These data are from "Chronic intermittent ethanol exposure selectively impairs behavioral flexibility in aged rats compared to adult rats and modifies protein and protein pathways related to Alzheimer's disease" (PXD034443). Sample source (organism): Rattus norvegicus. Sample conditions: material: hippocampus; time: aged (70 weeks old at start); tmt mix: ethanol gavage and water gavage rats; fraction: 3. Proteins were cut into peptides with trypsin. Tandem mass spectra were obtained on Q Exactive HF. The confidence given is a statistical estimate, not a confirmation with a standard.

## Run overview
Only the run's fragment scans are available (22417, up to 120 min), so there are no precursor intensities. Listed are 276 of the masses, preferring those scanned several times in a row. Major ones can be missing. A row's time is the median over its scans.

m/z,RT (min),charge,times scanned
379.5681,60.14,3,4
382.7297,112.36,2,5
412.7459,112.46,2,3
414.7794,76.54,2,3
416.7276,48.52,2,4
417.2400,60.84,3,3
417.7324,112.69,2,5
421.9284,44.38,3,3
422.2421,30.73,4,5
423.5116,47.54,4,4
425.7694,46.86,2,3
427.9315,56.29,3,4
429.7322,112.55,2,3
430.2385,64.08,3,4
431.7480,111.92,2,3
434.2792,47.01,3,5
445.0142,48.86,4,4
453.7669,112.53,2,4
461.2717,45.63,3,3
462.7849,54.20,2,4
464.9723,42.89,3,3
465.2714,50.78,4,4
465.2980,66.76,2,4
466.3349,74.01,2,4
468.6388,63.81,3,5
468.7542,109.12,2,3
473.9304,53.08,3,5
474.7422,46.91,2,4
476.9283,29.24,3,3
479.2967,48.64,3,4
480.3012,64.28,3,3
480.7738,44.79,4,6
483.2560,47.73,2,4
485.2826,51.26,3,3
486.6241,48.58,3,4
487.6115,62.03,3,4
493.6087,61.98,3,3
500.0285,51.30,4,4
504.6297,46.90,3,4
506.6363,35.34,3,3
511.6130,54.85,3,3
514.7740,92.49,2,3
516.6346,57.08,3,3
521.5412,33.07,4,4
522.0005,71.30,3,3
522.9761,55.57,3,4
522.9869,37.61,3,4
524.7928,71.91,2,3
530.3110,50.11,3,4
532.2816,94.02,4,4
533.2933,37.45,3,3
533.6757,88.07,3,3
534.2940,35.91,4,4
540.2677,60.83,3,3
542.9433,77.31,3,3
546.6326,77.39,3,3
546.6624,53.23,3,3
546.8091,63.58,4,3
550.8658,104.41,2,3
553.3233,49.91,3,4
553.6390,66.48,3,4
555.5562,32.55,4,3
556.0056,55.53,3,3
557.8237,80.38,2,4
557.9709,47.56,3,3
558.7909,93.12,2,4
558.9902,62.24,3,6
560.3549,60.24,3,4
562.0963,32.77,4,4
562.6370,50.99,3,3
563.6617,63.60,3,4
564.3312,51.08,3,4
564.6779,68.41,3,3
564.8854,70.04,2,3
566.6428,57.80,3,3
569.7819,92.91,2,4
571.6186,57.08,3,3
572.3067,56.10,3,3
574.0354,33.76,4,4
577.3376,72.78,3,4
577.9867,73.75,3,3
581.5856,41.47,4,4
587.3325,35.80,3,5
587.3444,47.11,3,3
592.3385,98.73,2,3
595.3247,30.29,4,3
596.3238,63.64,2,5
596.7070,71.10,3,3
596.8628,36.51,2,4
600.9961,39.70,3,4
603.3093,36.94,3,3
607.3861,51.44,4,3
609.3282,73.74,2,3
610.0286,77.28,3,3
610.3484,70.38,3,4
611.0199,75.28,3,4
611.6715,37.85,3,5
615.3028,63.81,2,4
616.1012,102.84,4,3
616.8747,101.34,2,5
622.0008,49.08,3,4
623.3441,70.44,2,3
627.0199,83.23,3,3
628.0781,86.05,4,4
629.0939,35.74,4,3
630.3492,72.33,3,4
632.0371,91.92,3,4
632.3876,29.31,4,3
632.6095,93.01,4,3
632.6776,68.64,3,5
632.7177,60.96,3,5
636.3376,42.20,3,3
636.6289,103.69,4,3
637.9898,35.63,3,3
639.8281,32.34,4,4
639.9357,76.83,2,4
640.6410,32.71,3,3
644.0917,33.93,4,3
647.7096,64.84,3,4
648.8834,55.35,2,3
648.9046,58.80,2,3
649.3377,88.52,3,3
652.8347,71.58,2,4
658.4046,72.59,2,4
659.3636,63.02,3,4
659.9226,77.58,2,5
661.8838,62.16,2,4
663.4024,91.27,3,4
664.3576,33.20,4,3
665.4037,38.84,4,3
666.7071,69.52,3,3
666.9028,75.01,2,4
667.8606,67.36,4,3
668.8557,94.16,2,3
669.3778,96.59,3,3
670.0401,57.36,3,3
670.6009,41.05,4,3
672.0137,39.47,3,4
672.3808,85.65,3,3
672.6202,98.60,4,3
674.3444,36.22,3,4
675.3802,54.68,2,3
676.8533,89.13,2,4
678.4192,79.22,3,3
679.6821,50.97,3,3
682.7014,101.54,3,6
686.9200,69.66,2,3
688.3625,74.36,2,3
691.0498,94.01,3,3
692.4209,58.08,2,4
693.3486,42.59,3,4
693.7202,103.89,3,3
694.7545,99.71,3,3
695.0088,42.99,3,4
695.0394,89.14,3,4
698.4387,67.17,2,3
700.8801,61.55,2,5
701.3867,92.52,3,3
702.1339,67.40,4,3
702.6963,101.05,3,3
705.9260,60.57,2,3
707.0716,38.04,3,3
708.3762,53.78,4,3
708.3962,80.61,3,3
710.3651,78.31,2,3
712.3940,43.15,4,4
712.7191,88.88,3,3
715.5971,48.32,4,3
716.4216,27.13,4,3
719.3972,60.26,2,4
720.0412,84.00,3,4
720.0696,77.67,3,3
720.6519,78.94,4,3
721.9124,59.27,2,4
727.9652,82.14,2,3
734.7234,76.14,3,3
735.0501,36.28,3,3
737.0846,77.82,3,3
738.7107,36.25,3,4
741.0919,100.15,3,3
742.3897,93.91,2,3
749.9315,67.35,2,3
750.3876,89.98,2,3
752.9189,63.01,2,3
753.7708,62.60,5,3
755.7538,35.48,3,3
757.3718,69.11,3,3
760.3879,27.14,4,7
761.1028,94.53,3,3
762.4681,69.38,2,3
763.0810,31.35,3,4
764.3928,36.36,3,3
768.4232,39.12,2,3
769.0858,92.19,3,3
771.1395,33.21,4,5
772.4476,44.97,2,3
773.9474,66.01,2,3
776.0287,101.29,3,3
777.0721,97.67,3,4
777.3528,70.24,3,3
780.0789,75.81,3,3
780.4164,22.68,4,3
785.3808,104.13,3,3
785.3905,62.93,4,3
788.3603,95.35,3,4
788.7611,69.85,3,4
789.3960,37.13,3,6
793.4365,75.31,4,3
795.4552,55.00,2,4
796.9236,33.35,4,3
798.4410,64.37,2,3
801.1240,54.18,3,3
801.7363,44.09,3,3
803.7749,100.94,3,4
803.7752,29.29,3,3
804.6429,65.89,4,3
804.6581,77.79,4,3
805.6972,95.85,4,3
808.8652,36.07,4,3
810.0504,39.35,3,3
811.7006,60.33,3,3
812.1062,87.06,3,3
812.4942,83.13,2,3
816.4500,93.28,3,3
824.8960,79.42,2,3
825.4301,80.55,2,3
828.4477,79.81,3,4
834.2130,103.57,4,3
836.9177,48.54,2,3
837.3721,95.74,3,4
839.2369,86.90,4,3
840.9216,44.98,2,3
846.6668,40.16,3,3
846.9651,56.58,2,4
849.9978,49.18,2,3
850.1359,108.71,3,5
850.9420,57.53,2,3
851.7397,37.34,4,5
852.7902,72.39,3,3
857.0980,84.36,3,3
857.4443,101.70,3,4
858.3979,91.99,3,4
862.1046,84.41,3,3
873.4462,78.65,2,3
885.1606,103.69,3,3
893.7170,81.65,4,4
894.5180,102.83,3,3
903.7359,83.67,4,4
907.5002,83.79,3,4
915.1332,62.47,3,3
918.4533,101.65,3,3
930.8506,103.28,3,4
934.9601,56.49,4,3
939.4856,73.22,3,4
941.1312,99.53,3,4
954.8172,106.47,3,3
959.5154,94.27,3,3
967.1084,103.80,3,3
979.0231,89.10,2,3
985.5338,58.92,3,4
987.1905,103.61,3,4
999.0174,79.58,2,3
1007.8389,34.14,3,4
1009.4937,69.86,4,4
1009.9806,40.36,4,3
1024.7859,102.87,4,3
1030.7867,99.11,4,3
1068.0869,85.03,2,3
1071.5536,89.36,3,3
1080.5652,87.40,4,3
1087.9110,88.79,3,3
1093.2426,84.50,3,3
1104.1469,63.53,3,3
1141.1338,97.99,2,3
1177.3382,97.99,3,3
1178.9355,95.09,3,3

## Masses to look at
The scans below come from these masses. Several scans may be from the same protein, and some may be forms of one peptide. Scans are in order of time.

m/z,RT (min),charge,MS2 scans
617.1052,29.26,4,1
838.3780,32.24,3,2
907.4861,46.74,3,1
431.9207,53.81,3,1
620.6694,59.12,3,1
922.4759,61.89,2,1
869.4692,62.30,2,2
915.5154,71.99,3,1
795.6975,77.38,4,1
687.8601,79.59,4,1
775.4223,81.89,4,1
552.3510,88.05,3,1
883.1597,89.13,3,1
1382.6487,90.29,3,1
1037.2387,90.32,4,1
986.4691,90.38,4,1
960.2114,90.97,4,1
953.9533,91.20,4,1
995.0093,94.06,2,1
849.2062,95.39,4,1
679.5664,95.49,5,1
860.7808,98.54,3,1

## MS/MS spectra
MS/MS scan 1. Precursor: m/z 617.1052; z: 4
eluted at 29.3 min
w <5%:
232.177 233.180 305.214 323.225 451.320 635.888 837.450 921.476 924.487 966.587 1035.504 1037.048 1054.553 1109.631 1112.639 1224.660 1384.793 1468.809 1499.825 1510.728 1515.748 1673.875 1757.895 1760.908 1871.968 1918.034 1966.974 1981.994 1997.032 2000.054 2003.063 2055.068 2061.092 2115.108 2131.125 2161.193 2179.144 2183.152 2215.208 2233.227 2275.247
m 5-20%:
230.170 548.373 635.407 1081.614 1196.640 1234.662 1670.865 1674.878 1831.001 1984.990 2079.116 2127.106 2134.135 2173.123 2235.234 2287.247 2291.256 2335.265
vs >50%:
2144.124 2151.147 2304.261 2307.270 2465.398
Marked peaks: 2465.40 = p+, 1831.00 = b9+, 635.41 = y3+, 548.37 = y2+, 1196.64 = b6+, 1081.61 = b5+, 305.21 = cleaved tag, 451.32 = y1+, 1384.79 = y7+, 1499.83 = y8+, 966.59 = b4+, 1918.03 = b10+
Likeliest peptide: (+304.21)-GGK(+304.21)DN(+0.98)DK(+304.21)SDSPK(+304.21) (high)
Source protein: Serine beta-lactamase-like protein LACTB, mitochondrial (Lactb, D3ZFJ6)

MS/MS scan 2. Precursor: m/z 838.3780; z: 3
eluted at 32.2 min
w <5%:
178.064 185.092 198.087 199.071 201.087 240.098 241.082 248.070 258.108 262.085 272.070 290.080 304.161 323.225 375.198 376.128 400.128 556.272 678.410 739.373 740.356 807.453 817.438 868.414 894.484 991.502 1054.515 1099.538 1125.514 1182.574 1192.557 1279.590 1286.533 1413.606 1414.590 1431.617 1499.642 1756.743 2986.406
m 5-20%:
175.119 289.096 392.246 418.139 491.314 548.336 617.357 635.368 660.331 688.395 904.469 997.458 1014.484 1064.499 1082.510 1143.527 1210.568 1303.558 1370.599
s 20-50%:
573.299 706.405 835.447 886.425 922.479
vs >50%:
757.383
Marked peaks: 757.38 = y7+, 835.45 = b6+, 706.41 = b5+, 922.48 = b7+, 573.30 = y5+, 886.43 = y8+, 1303.56 = y11+, 1014.48 = y9+, 635.37 = b4+, 1143.53 = y10+, 1210.57 = b9+, 1082.51 = b8+, 904.47 = b7-H2O+, 175.12 = y1+, 1370.60 = b10+, 491.31 = b2+, 688.40 = b5-H2O+, 997.46 = y9-NH3+, 289.10 = internal-C(+57.02)Q, 548.34 = b3+, 617.36 = b4-H2O+, 392.25 = b1+, 660.33 = y6+, 1064.50 = b8-H2O+, 418.14 = internal-QC(+57.02)E, 1054.52 = a8+, 375.20 = y3+, 258.11 = internal-EQ, 868.41 = y8-H2O+, 304.16 = y2+, 290.08 = internal-C(+57.02)E, 1125.51 = y10-H2O+, 807.45 = a6+, 1431.62 = y12+, 240.10 = internal-EQ-H2O, 1756.74 = b13+, 248.07 = internal-SC(+57.02), 1499.64 = b11+, 739.37 = y7-H2O+, 1414.59 = y12-NH3+, 272.07 = internal-C(+57.02)E-H2O, 678.41 = a5+, 1182.57 = a9+, 740.36 = y7-NH3+, 1192.56 = b9-H2O+, 376.13 = internal-SC(+57.02)Q, 556.27 = y5-NH3+, 1286.53 = y11-NH3+, 1413.61 = y12-H2O+, 817.44 = b6-H2O+, 201.09 = internal-AE, 894.48 = a7+, 185.09 = internal-PS, 400.13 = internal-QC(+57.02)E-H2O, 262.09 = internal-C(+57.02)E-CO
Likeliest peptide: (+304.21)-SVGSAESC(+57.02)QC(+57.02)EQEPSPTAER (very high)
Source protein: Alpha- and gamma-adaptin-binding protein p34 (Aagab, Q9R0Z7)

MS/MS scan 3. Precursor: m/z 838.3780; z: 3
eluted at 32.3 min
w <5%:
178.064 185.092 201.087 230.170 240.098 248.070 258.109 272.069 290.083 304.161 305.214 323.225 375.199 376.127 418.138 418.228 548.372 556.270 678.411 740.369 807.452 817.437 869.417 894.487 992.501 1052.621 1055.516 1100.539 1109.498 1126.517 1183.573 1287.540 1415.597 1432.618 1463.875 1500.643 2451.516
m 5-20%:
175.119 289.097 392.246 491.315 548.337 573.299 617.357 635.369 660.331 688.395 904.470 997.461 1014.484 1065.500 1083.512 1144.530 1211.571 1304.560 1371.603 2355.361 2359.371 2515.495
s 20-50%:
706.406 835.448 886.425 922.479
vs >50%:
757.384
Same precursor as scan 2 and at about the same time. Recurring here: that scan's y1+, y2+, y3+, y5+, y6+, y7+, y8+ and y9+.
Marked peaks: 757.38 = y7+, 835.45 = b6+, 706.41 = b5+, 922.48 = b7+, 886.43 = y8+, 573.30 = y5+, 635.37 = b4+, 1014.48 = y9+, 688.40 = b5-H2O+, 175.12 = y1+, 904.47 = b7-H2O+, 491.32 = b2+, 997.46 = y9-NH3+, 392.25 = b1+, 548.34 = b3+, 660.33 = y6+, 617.36 = b4-H2O+, 289.10 = internal-C(+57.02)Q, 418.14 = internal-QC(+57.02)E, 258.11 = internal-EQ, 375.20 = y3+, 807.45 = a6+, 304.16 = y2+, 290.08 = internal-C(+57.02)E, 272.07 = internal-C(+57.02)E-H2O, 240.10 = internal-EQ-H2O, 678.41 = a5+, 376.13 = internal-SC(+57.02)Q, 894.49 = a7+, 817.44 = b6-H2O+, 556.27 = y5-NH3+, 248.07 = internal-SC(+57.02), 201.09 = internal-AE, 305.21 = cleaved tag, 185.09 = internal-PS
Likeliest peptide: (+304.21)-SVGSAESC(+57.02)QC(+57.02)EQEPSPTAER (very high)
Source protein: Alpha- and gamma-adaptin-binding protein p34 (Aagab, Q9R0Z7)

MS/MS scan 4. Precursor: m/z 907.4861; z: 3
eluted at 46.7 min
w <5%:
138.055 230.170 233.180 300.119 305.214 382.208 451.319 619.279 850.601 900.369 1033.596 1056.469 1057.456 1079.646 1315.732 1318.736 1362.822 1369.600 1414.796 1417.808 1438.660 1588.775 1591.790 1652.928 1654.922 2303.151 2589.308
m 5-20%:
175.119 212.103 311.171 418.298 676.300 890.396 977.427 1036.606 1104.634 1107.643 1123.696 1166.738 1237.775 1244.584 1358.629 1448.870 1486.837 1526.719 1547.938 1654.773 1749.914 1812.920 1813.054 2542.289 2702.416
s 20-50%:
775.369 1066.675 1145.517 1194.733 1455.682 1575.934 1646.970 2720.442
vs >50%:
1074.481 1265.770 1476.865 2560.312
Marked peaks: 1074.48 = y12+, 1265.77 = b7+, 1476.87 = b9+, 1194.73 = b6+, 1455.68 = y16+, 1145.52 = y13+, 775.37 = y9+, 1066.68 = b4+, 1575.93 = b10+, 1646.97 = b11+, 2720.44 = p+, 1813.05 = b13-H2O+, 1654.77 = y19+, 676.30 = y8+, 1547.94 = a10+, 1237.78 = a7+, 1166.74 = a6+, 175.12 = y1+, 1244.58 = y14+, 977.43 = y11+, 212.10 = internal-PN, 311.17 = internal-PNV, 1448.87 = a9+, 1526.72 = y17+, 418.30 = b1+, 1123.70 = b5+, 1358.63 = y15+, 890.40 = y10+, 382.21 = internal-APNV, 850.60 = b2+, 2303.15 = y22+, 1362.82 = b8+, 1057.46 = y12-NH3+, 305.21 = cleaved tag, 1056.47 = y12-H2O+, 619.28 = y7+, 300.12 = internal-PSD, 1438.66 = y16-NH3+
Likeliest peptide: (+304.21)-IK(+304.21)TDGAAPNVAPSDVGGGGGTN(+0.98)R (high)
Source protein: Contactin-1 (Cntn1, Q63198)

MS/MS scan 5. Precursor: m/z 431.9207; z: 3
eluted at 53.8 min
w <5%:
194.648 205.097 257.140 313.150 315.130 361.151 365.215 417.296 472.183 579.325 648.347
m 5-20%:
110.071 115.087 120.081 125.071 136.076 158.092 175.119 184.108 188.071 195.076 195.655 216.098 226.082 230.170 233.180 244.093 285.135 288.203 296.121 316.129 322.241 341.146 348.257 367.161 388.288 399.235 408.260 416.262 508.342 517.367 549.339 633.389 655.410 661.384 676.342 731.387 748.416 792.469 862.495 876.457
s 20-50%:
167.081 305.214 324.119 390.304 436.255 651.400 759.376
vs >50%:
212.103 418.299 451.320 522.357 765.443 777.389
Marked peaks: 418.30 = b1+, 777.39 = y6+, 305.21 = cleaved tag, 390.30 = a1+, 759.38 = y6-H2O+, 175.12 = y1+, 517.37 = b2+, 416.26 = y3+, 399.24 = y3-NH3+, 136.08 = imm Y, 288.20 = y2+, 876.46 = y7+, 158.09 = y1-NH3+, 648.35 = y5+, 361.15 = internal-S(-18.01)YQ, 579.33 = y4+
Likeliest peptide: (+304.21)-IVES(-18.01)YQIR (moderate) / (+304.21)-IVE(-18.01)SYQIR (very low)
Positional isomers that this scan does not fully resolve.
Source protein: Contactin-1 (Cntn1, Q63198)

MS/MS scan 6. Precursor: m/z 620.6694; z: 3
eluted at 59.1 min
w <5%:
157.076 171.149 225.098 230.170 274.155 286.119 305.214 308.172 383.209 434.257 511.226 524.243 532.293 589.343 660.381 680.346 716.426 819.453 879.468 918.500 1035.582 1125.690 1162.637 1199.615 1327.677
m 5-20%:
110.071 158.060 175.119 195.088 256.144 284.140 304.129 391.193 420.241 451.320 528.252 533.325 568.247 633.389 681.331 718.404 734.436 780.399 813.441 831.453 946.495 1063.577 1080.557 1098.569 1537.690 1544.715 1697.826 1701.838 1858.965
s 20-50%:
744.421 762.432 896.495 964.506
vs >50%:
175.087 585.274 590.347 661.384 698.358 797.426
Marked peaks: 797.43 = y7+, 698.36 = y6+, 661.38 = b4+, 585.27 = y5+, 590.35 = b3+, 744.42 = b5-H2O+, 762.43 = b5+, 896.50 = y8+, 964.51 = b6+, 528.25 = y4+, 946.50 = b6-H2O+, 420.24 = b1+, 175.12 = y1+, 533.33 = b2+, 633.39 = a4+, 1098.57 = y9+, 110.07 = imm H, 1080.56 = y9-H2O+, 304.13 = internal-TW(+15.99), 1063.58 = b7+, 391.19 = y3+, 195.09 = internal-GH, 568.25 = y5-NH3+, 780.40 = y7-NH3+, 681.33 = y6-NH3+, 734.44 = a5+, 308.17 = internal-LGH, 1199.62 = y10+, 511.23 = y4-NH3+, 286.12 = internal-TW(+15.99)-H2O, 1035.58 = a7+, 1162.64 = b8+, 305.21 = cleaved tag, 680.35 = y6-H2O+, 879.47 = y8-NH3+, 1327.68 = y12+, 225.10 = internal-HS
Likeliest peptide: (+304.21)-DLGATW(+15.99)VVLGHSER (high)
Source protein: Triosephosphate isomerase (Tpi1, P48500)

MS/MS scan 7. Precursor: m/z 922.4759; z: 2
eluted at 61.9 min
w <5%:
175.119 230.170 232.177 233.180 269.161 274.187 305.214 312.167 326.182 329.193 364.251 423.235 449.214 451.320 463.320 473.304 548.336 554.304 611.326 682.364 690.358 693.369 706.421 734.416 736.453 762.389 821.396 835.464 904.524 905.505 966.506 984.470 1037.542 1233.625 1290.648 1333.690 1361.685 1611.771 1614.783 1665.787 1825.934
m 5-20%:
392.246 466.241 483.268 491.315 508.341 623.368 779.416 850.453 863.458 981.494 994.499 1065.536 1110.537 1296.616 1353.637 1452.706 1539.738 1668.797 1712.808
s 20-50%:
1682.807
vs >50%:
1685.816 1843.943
Marked peaks: 1843.94 = p+, 1353.64 = y14+, 779.42 = y9+, 1065.54 = b7+, 981.49 = y11+, 392.25 = b1+, 863.46 = b5+, 483.27 = y5+, 1452.71 = y15+, 1110.54 = y12+, 994.50 = b6+, 850.45 = y10+, 466.24 = y5-NH3+, 1296.62 = y13+, 491.32 = b2+, 548.34 = b3+, 734.42 = b4+, 1361.69 = b11+, 305.21 = cleaved tag, 706.42 = a4+, 762.39 = y9-NH3+, 611.33 = y7+, 175.12 = y1+, 463.32 = a2+, 1290.65 = b10+, 312.17 = y3-NH3+, 554.30 = y6+, 364.25 = a1+, 835.46 = a5+, 329.19 = y3+, 1233.63 = b9+, 1037.54 = a7+, 473.30 = b2-H2O+, 682.36 = y8+, 1333.69 = a11+, 966.51 = a6+
Likeliest peptide: (+304.21)-SVGWEMAPAGAPGPGR (very high)
Source protein: Immunoglobulin superfamily member 8 (Igsf8, A0A8I6ANQ3)

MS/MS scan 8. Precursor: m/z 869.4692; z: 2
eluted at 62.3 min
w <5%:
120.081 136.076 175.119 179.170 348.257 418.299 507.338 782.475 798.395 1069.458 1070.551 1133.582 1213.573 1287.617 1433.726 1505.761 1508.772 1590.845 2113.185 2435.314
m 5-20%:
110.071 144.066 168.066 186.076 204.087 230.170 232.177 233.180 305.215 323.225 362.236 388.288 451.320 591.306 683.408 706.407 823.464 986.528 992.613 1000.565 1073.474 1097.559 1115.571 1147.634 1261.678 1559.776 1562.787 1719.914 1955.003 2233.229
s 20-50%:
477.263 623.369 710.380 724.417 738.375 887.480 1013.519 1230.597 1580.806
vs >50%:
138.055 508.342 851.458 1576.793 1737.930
Marked peaks: 1737.93 = p+, 508.34 = y2+, 851.46 = b5+, 1230.60 = b8+, 738.38 = b4+, 623.37 = y3+, 724.42 = y4+, 887.48 = y5+, 710.38 = a4+, 477.26 = b2+, 305.22 = cleaved tag, 451.32 = y1+, 1115.57 = b7+, 591.31 = b3+, 823.46 = a5+, 1000.57 = y6+, 1261.68 = y8+, 1097.56 = b7-H2O+, 706.41 = y4-H2O+, 362.24 = b1+, 1147.63 = y7+, 120.08 = imm F, 136.08 = imm Y, 1287.62 = b9+, 1213.57 = b8-NH3+
Likeliest peptide: (+304.21)-GDNFLYTN(+0.98)GK(+304.21) (very high)
Source protein: WD repeat-containing protein 1 (Wdr1, Q5RKI0)

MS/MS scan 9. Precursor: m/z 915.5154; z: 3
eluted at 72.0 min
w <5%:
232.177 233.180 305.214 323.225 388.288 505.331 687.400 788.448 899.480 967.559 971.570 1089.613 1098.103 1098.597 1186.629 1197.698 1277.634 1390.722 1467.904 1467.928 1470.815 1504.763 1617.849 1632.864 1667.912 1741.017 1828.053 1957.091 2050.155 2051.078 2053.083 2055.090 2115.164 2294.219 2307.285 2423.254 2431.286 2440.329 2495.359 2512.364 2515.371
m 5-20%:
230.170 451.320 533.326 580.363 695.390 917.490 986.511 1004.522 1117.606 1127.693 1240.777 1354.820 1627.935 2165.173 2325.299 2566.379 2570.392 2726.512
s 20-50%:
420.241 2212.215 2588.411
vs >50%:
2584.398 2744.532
Marked peaks: 2744.53 = p+, 420.24 = b1+, 2212.22 = y14+, 533.33 = b2+, 1127.69 = y4+, 2165.17 = b14+, 580.36 = y2+, 1354.82 = y6+, 2325.30 = y15+, 1627.94 = y8+, 695.39 = y3+, 1004.52 = b7+, 451.32 = y1+, 917.49 = b6+, 1117.61 = b8+, 1240.78 = y5+, 986.51 = b7-H2O+, 305.21 = cleaved tag, 788.45 = b5+, 1828.05 = y10+, 1098.60 = y14-NH3++ iso1, 2294.22 = b15+, 2050.16 = b13+, 1504.76 = b11+, 1277.63 = b9+, 505.33 = a2+, 1467.90 = y7+, 1617.85 = b12+, 687.40 = b4+, 1741.02 = y9+, 899.48 = b6-H2O+, 1390.72 = b10+, 2115.16 = y13+, 1957.09 = y11+, 1098.10 = y14-NH3++, 1089.61 = a8+, 2307.29 = y15-H2O+
Likeliest peptide: (+304.21)-DLPGTESIC(+57.02)LNIK(+304.21)DEK(+304.21) (very high)
Source protein: PNMA family member 8B (Pnma8b, D3ZQN3)

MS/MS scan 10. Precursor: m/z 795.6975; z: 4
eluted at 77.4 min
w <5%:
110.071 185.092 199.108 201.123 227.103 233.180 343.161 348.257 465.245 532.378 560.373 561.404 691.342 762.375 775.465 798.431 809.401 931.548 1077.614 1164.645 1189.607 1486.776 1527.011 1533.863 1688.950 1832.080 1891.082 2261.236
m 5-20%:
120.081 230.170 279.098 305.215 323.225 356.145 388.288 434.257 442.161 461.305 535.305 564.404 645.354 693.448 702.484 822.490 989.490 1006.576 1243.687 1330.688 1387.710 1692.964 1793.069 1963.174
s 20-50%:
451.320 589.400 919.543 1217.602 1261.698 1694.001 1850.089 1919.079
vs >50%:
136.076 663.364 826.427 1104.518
Marked peaks: 1104.52 = b6+, 663.36 = b3+, 136.08 = imm Y, 826.43 = b4+, 1261.70 = y9+, 1850.09 = y12+, 919.54 = y5+, 451.32 = y1+, 589.40 = internal-GVK(+304.21), 1919.08 = b11+, 1217.60 = b7+, 1694.00 = y10+, 564.40 = y2+, 1963.17 = y13+, 305.22 = cleaved tag, 989.49 = b5+, 702.48 = internal-LGVK(+304.21), 693.45 = y3+, 442.16 = internal-YYD, 1006.58 = y6+, 279.10 = internal-YD, 434.26 = b1+, 1793.07 = y11+, 645.35 = b3-H2O+, 535.31 = b2+, 822.49 = y4+, 1387.71 = b9+, 1243.69 = y9-H2O+, 356.15 = internal-PEE, 1330.69 = b8+, 227.10 = internal-PE, 809.40 = b4-NH3+, 1891.08 = a11+, 532.38 = internal-VK(+304.21), 798.43 = a4+, 2261.24 = b15+, 1077.61 = y7+, 1486.78 = b10+, 1164.65 = y8+, 343.16 = internal-PSAS, 199.11 = internal-PE-CO, 185.09 = internal-PS, 1189.61 = a7+, 1832.08 = y12-H2O+
Likeliest peptide: (+304.21)-ETQYYDILGVK(+304.21)PSASPEEIK(+304.21) (very high)
Source protein: DnaJ (Hsp40) homolog, subfamily A, member 4 (Dnaja4, Q4QR73)

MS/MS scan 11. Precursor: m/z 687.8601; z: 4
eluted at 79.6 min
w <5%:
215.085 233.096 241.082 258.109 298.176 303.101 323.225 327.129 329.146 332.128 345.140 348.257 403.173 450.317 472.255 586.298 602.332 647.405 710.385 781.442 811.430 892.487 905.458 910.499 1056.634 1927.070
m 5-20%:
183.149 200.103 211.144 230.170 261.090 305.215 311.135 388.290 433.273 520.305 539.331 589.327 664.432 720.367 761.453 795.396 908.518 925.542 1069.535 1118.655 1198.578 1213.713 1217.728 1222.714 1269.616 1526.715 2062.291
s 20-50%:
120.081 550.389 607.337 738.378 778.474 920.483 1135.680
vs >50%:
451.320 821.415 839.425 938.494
Marked peaks: 451.32 = y1+, 821.42 = b5-H2O+, 839.43 = b5+, 938.49 = b6+, 920.48 = b6-H2O+, 738.38 = b4+, 607.34 = b3+, 120.08 = imm F, 550.39 = y2+, 778.47 = y4+, 1135.68 = y7+, 1069.54 = b7+, 664.43 = y3+, 925.54 = y5+, 1198.58 = b8+, 589.33 = b3-H2O+, 1269.62 = b9+, 261.09 = internal-ME, 433.27 = b1+, 1118.66 = y7-NH3+, 183.15 = internal-PL-CO, 211.14 = internal-PL, 520.31 = b2+, 761.45 = y4-NH3+, 1222.71 = y8+, 305.22 = cleaved tag, 908.52 = y5-NH3+, 1526.72 = b11+, 720.37 = b4-H2O+, 200.10 = internal-AQ, 311.14 = internal-EAQ-H2O, 215.09 = internal-MT-H2O, 586.30 = internal-PLFNN, 811.43 = a5+, 472.26 = internal-PLFN, 258.11 = internal-QE, 233.10 = internal-MT, 910.50 = a6+, 329.15 = internal-EAQ, 332.13 = internal-MEA, 710.39 = a4+, 647.41 = y3-NH3+, 298.18 = internal-SPL, 345.14 = internal-QES, 327.13 = internal-QES-H2O
Likeliest peptide: (+304.21)-QSSMTVMEAQESPLFNNVK(+304.21) (very high)
Source protein: Serine/threonine-protein kinase WNK4 (A4D0F6)

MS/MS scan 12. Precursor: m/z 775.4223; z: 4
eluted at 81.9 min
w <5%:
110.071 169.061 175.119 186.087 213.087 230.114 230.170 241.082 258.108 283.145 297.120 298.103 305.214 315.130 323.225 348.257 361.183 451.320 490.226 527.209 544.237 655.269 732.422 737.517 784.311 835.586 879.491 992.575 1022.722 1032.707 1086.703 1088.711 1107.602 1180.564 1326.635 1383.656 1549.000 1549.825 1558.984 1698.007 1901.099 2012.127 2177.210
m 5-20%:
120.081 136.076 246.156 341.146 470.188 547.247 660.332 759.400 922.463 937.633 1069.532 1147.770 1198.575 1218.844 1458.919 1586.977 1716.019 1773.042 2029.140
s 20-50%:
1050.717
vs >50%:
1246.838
Marked peaks: 1246.84 = b6+, 1050.72 = b4+, 922.46 = y8+, 660.33 = y6+, 547.25 = y5+, 759.40 = y7+, 1069.53 = y9+, 246.16 = y2+, 1458.92 = b8+, 1218.84 = a6+, 1716.02 = b10+, 120.08 = imm F, 1147.77 = b5+, 1198.58 = y10+, 937.63 = b3+, 1586.98 = b9+, 341.15 = internal-PDQ, 136.08 = imm Y, 1773.04 = b11+, 470.19 = internal-PDQE, 1383.66 = y12+, 1022.72 = a4+, 655.27 = internal-PDQEGQ, 1901.10 = b12+, 213.09 = internal-PD, 230.11 = internal-QE-CO, 258.11 = internal-QE, 1032.71 = b4-H2O+, 2012.13 = b13-H2O+, 175.12 = y1+, 186.09 = internal-GQ, 315.13 = internal-QEG, 361.18 = y3+, 527.21 = internal-PDQEG, 737.52 = b1+, 1558.98 = a9+, 2177.21 = b14+, 1326.64 = y11+, 490.23 = y4+, 1180.56 = y10-H2O+, 1698.01 = b10-H2O+, 305.21 = cleaved tag, 297.12 = internal-QEG-H2O
Likeliest peptide: (+304.21)-K(+304.21)VTLPVPDQEGQEFYVLGEDAR (very high)
Source protein: UBX domain protein 6 (Ubxn6, A0A0G2K012)

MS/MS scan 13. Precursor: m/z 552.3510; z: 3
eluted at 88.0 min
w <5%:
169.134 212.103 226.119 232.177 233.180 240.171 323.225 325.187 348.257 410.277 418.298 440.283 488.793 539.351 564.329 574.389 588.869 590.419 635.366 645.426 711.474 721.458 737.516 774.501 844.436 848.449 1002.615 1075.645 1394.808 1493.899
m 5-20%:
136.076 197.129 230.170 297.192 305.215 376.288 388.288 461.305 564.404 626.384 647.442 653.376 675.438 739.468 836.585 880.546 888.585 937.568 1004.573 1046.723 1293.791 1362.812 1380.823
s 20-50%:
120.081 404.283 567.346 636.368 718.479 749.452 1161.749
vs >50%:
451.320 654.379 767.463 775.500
Marked peaks: 654.38 = b3+, 451.32 = y1+, 767.46 = b4+, 775.50 = y5+, 636.37 = b3-H2O+, 567.35 = b2+, 404.28 = b1+, 749.45 = b4-H2O+, 718.48 = y4+, 564.40 = y2+, 305.22 = cleaved tag, 739.47 = a4+, 888.59 = y6+, 880.55 = b5+, 197.13 = internal-T(-18.01)L, 647.44 = y3+, 626.38 = y9++, 937.57 = b6+, 376.29 = a1+, 136.08 = imm Y, 169.13 = internal-T(-18.01)L-CO, 325.19 = internal-LGAT(-18.01), 212.10 = internal-GAT(-18.01), 539.35 = a2+
Likeliest peptide: (+304.21)-VYSILGAT(-18.01)LK(+304.21) (high)
Source protein: WD repeat-containing protein 1 (Wdr1, Q5RKI0)

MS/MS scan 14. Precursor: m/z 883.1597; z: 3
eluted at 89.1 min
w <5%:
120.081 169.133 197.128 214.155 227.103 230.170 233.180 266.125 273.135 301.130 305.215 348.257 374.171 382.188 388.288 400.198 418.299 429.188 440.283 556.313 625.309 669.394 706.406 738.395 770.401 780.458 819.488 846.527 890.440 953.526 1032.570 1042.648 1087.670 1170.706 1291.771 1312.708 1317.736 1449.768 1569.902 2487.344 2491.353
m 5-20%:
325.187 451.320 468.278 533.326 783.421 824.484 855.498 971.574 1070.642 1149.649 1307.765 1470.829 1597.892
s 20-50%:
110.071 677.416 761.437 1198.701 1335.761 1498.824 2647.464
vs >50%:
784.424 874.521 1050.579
Marked peaks: 1050.58 = y6+, 874.52 = b5+, 761.44 = b4+, 677.42 = y3+, 110.07 = imm H, 1335.76 = b9+, 1198.70 = b8+, 2647.46 = p+, 1498.82 = b10+, 1070.64 = b7+, 824.48 = y4+, 451.32 = y1+, 1597.89 = b11+, 1470.83 = a10+, 1149.65 = y7+, 325.19 = internal-PVQ, 971.57 = b6+, 1307.77 = a9+, 533.33 = b2+, 305.22 = cleaved tag, 301.13 = internal-HY, 1449.77 = y9+, 1569.90 = a11+, 418.30 = b1+, 953.53 = y5+, 1312.71 = y8+, 273.14 = internal-HY-CO, 1170.71 = a8+, 197.13 = internal-PV, 169.13 = internal-PV-CO, 1032.57 = y6-H2O+, 400.20 = internal-HYV, 227.10 = internal-PE, 625.31 = internal-PVQHY, 846.53 = a5+, 120.08 = imm F, 429.19 = internal-QHY, 374.17 = internal-PEF, 1042.65 = a7+, 266.13 = internal-QH
Likeliest peptide: (+304.21)-LDLDLPVQHYVPEFPEK(+304.21) (very high)
Source protein: Serine beta-lactamase-like protein LACTB, mitochondrial (Lactb, D3ZFJ6)

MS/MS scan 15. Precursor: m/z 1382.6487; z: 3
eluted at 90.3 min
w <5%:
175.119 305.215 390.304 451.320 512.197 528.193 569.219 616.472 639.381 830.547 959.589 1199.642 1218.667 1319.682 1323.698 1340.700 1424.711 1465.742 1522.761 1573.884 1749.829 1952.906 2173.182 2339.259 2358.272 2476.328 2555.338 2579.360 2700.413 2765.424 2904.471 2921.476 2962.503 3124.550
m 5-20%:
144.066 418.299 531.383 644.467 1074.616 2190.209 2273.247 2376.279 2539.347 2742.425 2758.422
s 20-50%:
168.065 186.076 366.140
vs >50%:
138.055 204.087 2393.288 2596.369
Marked peaks: 138.06 = HexNAc fragment, 204.09 = HexNAc, 2393.29 = Y1+, 2596.37 = Y2+, 168.07 = HexNAc-2H2O, 366.14 = HexHexNAc, 186.08 = HexNAc-H2O, 2758.42 = Y3+, 644.47 = b3+, 418.30 = b1+, 531.38 = b2+, 1074.62 = b6+, 144.07 = HexNAc fragment, 2539.35 = Y1+Fuc+, 2190.21 = Y0+, 2742.43 = Y2+Fuc+, 959.59 = b5+, 830.55 = b4+, 512.20 = HexHexNAcFuc, 390.30 = a1+, 175.12 = y1+, 305.22 = cleaved tag, 1218.67 = b8+, 1573.88 = b11+, 616.47 = a3+, 528.19 = Hex2HexNAc
Likeliest peptide: (+304.21)-ILIWEDGSLEINNITR with an N-glycan of about 1956 Da, composition not settled (high)
Source protein: Contactin-1 (Cntn1, Q63198)

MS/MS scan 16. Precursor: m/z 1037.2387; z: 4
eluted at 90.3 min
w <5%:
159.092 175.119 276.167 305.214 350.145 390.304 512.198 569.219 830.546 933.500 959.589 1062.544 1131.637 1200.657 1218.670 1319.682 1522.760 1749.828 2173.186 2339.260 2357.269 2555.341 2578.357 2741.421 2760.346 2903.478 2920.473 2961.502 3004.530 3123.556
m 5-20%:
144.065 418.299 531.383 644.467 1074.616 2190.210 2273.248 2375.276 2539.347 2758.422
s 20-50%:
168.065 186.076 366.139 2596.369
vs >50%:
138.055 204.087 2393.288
Marked peaks: 138.06 = HexNAc fragment, 204.09 = HexNAc, 2393.29 = Y1+, 2596.37 = Y2+, 168.07 = HexNAc-2H2O, 186.08 = HexNAc-H2O, 366.14 = HexHexNAc, 644.47 = b3+, 2758.42 = Y3+, 144.07 = HexNAc fragment, 2190.21 = Y0+, 531.38 = b2+, 418.30 = b1+, 1074.62 = b6+, 2539.35 = Y1+Fuc+, 830.55 = b4+, 959.59 = b5+, 2920.47 = Y4+, 512.20 = HexHexNAcFuc, 390.30 = a1+, 175.12 = y1+, 1218.67 = b8+, 1200.66 = b8-H2O+, 276.17 = y2+, 1131.64 = b7+, 305.21 = cleaved tag, 159.09 = imm W
Likeliest peptide: (+304.21)-ILIWEDGSLEINNITR with an N-glycan of about 1956 Da, composition not settled (high)
Source protein: Contactin-1 (Cntn1, Q63198)

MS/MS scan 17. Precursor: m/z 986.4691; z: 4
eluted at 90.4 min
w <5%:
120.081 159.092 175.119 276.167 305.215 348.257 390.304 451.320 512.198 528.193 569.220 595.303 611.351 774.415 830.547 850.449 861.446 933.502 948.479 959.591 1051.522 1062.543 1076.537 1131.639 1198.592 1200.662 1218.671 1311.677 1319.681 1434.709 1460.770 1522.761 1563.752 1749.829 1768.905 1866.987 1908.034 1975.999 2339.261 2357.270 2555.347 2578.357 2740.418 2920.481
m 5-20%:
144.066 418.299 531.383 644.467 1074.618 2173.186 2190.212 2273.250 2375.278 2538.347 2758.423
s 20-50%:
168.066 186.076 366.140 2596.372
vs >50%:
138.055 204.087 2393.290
Marked peaks: 2393.29 = Y1+, 138.06 = HexNAc fragment, 204.09 = HexNAc, 2596.37 = Y2+, 168.07 = HexNAc-2H2O, 186.08 = HexNAc-H2O, 366.14 = HexHexNAc, 2758.42 = Y3+, 644.47 = b3+, 2190.21 = Y0+, 531.38 = b2+, 418.30 = b1+, 1074.62 = b6+, 144.07 = HexNAc fragment, 830.55 = b4+, 959.59 = b5+, 2920.48 = Y4+, 159.09 = imm W, 175.12 = y1+, 512.20 = HexHexNAcFuc, 1218.67 = b8+, 1200.66 = b8-H2O+, 390.30 = a1+, 276.17 = y2+, 305.22 = cleaved tag, 1131.64 = b7+, 528.19 = Hex2HexNAc
Likeliest peptide: (+304.21)-ILIWEDGSLEINNITR plus an N-glycan near 1753 Da; its composition is open (high)
Source protein: Contactin-1 (Cntn1, Q63198)

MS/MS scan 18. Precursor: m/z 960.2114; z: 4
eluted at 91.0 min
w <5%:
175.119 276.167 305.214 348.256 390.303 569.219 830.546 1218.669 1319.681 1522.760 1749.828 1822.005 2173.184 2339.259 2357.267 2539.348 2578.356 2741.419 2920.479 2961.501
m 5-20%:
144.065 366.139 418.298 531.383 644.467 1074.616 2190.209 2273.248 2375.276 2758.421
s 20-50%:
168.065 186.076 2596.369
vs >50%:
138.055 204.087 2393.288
Marked peaks: 204.09 = HexNAc, 138.06 = HexNAc fragment, 2393.29 = Y1+, 2596.37 = Y2+, 186.08 = HexNAc-H2O, 168.07 = HexNAc-2H2O, 144.07 = HexNAc fragment, 644.47 = b3+, 418.30 = b1+, 531.38 = b2+, 2758.42 = Y3+, 2190.21 = Y0+, 1074.62 = b6+, 366.14 = HexHexNAc, 830.55 = b4+, 2539.35 = Y1+Fuc+, 390.30 = a1+, 2920.48 = Y4+, 175.12 = y1+, 305.21 = cleaved tag, 1218.67 = b8+, 276.17 = y2+
Likeliest peptide: (+304.21)-ILIWEDGSLEINN(+1647.61)ITR (high)
Source protein: Contactin-1 (Cntn1, Q63198)

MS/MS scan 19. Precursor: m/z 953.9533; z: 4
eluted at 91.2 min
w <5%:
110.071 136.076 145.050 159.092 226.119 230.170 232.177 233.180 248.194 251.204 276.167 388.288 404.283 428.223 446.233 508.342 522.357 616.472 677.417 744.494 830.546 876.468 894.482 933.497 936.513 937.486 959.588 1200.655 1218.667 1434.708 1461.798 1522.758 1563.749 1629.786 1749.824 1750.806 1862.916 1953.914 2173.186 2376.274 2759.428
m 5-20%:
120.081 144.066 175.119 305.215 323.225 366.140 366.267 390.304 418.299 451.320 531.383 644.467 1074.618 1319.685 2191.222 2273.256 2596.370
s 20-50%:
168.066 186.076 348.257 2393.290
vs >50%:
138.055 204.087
Marked peaks: 138.06 = HexNAc fragment, 204.09 = HexNAc, 2393.29 = Y1+, 168.07 = HexNAc-2H2O, 186.08 = HexNAc-H2O, 418.30 = b1+, 644.47 = b3+, 531.38 = b2+, 144.07 = HexNAc fragment, 2596.37 = Y2+, 366.14 = HexHexNAc, 305.22 = cleaved tag, 1074.62 = b6+, 390.30 = a1+, 175.12 = y1+, 830.55 = b4+, 159.09 = imm W, 959.59 = b5+, 1200.66 = b8-H2O+, 276.17 = y2+, 1218.67 = b8+, 616.47 = a3+
Likeliest peptide: (+304.21)-ILIWEDGSLEINN(+1622.58)ITR (high)
Source protein: Contactin-1 (Cntn1, Q63198)

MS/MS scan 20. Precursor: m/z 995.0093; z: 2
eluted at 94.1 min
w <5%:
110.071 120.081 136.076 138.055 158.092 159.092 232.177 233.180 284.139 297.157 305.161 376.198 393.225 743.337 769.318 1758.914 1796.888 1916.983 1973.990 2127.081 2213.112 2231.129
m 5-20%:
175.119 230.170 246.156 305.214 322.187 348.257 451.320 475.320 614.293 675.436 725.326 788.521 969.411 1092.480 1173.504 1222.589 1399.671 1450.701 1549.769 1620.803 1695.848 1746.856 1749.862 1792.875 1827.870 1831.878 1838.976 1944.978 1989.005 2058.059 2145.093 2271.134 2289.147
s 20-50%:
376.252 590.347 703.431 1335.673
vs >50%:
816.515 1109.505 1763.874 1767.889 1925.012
Marked peaks: 1109.51 = y8-CH4SO+, 816.52 = b5+, 703.43 = b4+, 590.35 = b3+, 1335.67 = y10-CH4SO+, 376.25 = b1+, 1989.01 = p+, 1450.70 = y11-CH4SO+, 322.19 = y2+, 348.26 = a1+, 1549.77 = y12-CH4SO+, 1173.50 = y8+, 614.29 = y4+, 175.12 = y1+, 305.21 = cleaved tag, 1222.59 = y9-CH4SO+, 475.32 = b2+, 788.52 = a5+, 725.33 = y5-H2O+, 675.44 = a4+, 1399.67 = y10+, 159.09 = imm W, 120.08 = imm F, 743.34 = y5+, 158.09 = y1-NH3+, 136.08 = imm Y, 1796.89 = b12-H2O+, 305.16 = y2-NH3+
Likeliest peptide: (+304.21)-AVDLIPWM(+15.99)EYEFR (very high)
Source protein: Contactin-1 (Cntn1, Q63198)

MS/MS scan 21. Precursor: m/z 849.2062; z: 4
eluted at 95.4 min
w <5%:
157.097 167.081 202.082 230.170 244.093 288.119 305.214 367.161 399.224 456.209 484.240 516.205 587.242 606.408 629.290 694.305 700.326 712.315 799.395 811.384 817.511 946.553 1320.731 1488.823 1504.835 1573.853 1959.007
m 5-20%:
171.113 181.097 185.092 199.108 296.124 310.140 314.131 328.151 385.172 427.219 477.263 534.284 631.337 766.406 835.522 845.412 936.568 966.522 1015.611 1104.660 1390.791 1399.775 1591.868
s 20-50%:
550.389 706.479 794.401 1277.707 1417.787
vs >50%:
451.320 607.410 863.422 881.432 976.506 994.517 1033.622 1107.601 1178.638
Marked peaks: 607.41 = y3+, 1107.60 = b8+, 1178.64 = b9+, 994.52 = b7+, 863.42 = b6-H2O+, 976.51 = b7-H2O+, 1033.62 = y7+, 451.32 = y1+, 881.43 = b6+, 1277.71 = b10+, 706.48 = y4+, 550.39 = y2+, 794.40 = b5+, 1417.79 = y11+, 1390.79 = b11+, 385.17 = internal-APSE, 328.15 = internal-PTE, 310.14 = internal-PTE-H2O, 1104.66 = y8+, 534.28 = b3+, 835.52 = y5+, 1591.87 = b13+, 1015.61 = y7-H2O+, 427.22 = internal-PTEV, 936.57 = y6+, 477.26 = b2+, 181.10 = internal-PT-H2O, 631.34 = b4+, 199.11 = internal-PT, 171.11 = internal-AV, 766.41 = a5+, 1399.78 = y11-H2O+, 185.09 = internal-PS, 966.52 = a7+, 202.08 = internal-NS, 167.08 = internal-PS-H2O, 1488.82 = y12+, 288.12 = internal-SEA, 1504.84 = b12+, 484.24 = internal-PTEVG, 1320.73 = y10+, 244.09 = internal-QD, 157.10 = internal-VG, 1959.01 = b17-H2O+, 1573.85 = b13-H2O+, 817.51 = y5-H2O+, 305.21 = cleaved tag
Likeliest peptide: (+304.21)-GDGPYSLIAVINSAQDAPSEAPTEVGVK(+304.21) (very high)
Source protein: Contactin-1 (Cntn1, Q63198)

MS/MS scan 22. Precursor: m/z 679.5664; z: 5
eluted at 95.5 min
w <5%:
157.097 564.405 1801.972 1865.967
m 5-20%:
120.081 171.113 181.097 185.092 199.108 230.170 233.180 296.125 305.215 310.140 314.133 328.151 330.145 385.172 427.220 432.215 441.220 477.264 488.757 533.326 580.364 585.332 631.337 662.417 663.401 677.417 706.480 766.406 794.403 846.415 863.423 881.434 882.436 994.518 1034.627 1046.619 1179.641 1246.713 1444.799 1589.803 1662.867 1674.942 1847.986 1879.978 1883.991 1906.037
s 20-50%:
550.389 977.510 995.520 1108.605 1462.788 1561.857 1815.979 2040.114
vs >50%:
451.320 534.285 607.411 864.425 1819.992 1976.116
The same neutral mass as scan 21, at another charge and at about the same time. Shared peaks include scan 21's b4+, b5+, b6+, b7+, y1+, y2+, y3+ and y4+.
Marked peaks: 451.32 = y1+, 607.41 = y3+, 534.29 = b3+, 550.39 = y2+, 863.42 = b6-H2O+, 706.48 = y4+, 385.17 = internal-APSE, 631.34 = b4+, 477.26 = b2+, 766.41 = a5+, 310.14 = internal-PTE-H2O, 314.13 = internal-PSE, 328.15 = internal-PTE, 305.22 = cleaved tag, 881.43 = b6+, 296.13 = internal-PSE-H2O, 994.52 = b7+, 794.40 = b5+, 427.22 = internal-PTEV
Likeliest peptide: (+304.21)-GDGPYSLIAVINSAQDAPSEAPTEVGVK(+304.21) (high)
Source protein: Contactin-1 (Cntn1, Q63198)

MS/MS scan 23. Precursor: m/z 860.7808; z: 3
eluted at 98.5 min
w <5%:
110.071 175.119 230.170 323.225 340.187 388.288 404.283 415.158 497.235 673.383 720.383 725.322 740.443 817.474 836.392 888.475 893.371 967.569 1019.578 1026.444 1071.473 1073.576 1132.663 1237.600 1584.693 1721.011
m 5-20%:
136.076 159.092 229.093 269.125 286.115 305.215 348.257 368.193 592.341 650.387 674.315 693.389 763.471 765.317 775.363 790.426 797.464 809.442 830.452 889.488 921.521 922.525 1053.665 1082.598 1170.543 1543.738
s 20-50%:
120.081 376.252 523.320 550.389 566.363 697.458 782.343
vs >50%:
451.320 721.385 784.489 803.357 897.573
Marked peaks: 803.36 = b4+, 451.32 = y1+, 897.57 = y5+, 784.49 = y4+, 523.32 = b2+, 550.39 = y2+, 376.25 = b1+, 697.46 = y3+, 120.08 = imm F, 674.32 = b3+, 1170.54 = b8+, 775.36 = a4+, 348.26 = a1+, 305.22 = cleaved tag, 269.13 = internal-PGN, 286.12 = internal-NNG, 889.49 = y14++, 368.19 = internal-PGNV, 229.09 = internal-NN, 1053.67 = y7+, 497.24 = internal-PGNVE, 415.16 = internal-ENNG, 1071.47 = b7+, 1584.69 = b12+
Likeliest peptide: (+304.21)-AFC(+47.98)EPGNVENNGVLSFVK(+304.21) (high)
Source protein: Tyrosine--tRNA ligase, cytoplasmic (Yars1, Q4KM49)

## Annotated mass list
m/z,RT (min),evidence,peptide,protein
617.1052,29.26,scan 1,(+304.21)-GGK(+304.21)DN(+0.98)DK(+304.21)SDSPK(+304.21),Lactb
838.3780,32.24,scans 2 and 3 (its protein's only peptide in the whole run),(+304.21)-SVGSAESC(+57.02)QC(+57.02)EQEPSPTAER,Aagab (rests on one peptide)
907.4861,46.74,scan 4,(+304.21)-IK(+304.21)TDGAAPNVAPSDVGGGGGTN(+0.98)R,Cntn1
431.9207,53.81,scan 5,(+304.21)-IVES(-18.01)YQIR (site uncertain),Cntn1
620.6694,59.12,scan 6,(+304.21)-DLGATW(+15.99)VVLGHSER,Tpi1
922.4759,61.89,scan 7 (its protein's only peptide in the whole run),(+304.21)-SVGWEMAPAGAPGPGR,Igsf8 (rests on one peptide)
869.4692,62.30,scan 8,(+304.21)-GDNFLYTN(+0.98)GK(+304.21),Wdr1
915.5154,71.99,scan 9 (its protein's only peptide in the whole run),(+304.21)-DLPGTESIC(+57.02)LNIK(+304.21)DEK(+304.21),Pnma8b (rests on one peptide)
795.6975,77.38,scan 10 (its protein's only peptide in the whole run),(+304.21)-ETQYYDILGVK(+304.21)PSASPEEIK(+304.21),Dnaja4 (rests on one peptide)
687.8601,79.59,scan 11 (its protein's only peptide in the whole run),(+304.21)-QSSMTVMEAQESPLFNNVK(+304.21),Serine/threonine-protein kinase WNK4 (A4D0F6) (rests on one peptide)
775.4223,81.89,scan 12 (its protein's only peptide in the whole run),(+304.21)-K(+304.21)VTLPVPDQEGQEFYVLGEDAR,Ubxn6 (rests on one peptide)
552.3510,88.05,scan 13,(+304.21)-VYSILGAT(-18.01)LK(+304.21),Wdr1
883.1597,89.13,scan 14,(+304.21)-LDLDLPVQHYVPEFPEK(+304.21),Lactb
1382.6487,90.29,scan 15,"(+304.21)-ILIWEDGSLEINNITR with an N-glycan of about 1956 Da, composition not settled",Cntn1
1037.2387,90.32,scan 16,(+304.21)-ILIWEDGSLEINNITR plus an N-glycan near 1956 Da; its composition is open,Cntn1
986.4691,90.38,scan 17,"(+304.21)-ILIWEDGSLEINNITR with an N-glycan of about 1753 Da, composition not settled",Cntn1
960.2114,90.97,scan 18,(+304.21)-ILIWEDGSLEINN(+1647.61)ITR,Cntn1
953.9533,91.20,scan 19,(+304.21)-ILIWEDGSLEINN(+1622.58)ITR,Cntn1
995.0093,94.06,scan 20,(+304.21)-AVDLIPWM(+15.99)EYEFR,Cntn1
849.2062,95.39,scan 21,(+304.21)-GDGPYSLIAVINSAQDAPSEAPTEVGVK(+304.21),Cntn1
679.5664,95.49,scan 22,(+304.21)-GDGPYSLIAVINSAQDAPSEAPTEVGVK(+304.21),Cntn1
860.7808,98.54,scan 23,(+304.21)-AFC(+47.98)EPGNVENNGVLSFVK(+304.21),Yars1

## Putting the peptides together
- Scans 1 and 14: 2 peptides of Serine beta-lactamase-like protein LACTB, mitochondrial (Lactb, D3ZFJ6). These scans cover residues 181-197 and 256-267 of its 550 residues.
- Scans 4, 5, 15, 16, 17, 18, 19, 20, 21 and 22: 5 peptides of Contactin-1 (Cntn1, Q63198). These scans cover residues 461-476, 670-682, 701-723, 793-820 and 838-845 of its 1021 residues.
- Scans 8 and 13: 2 peptides of WD repeat-containing protein 1 (Wdr1, Q5RKI0). These scans cover residues 29-38 and 471-480 of its 606 residues.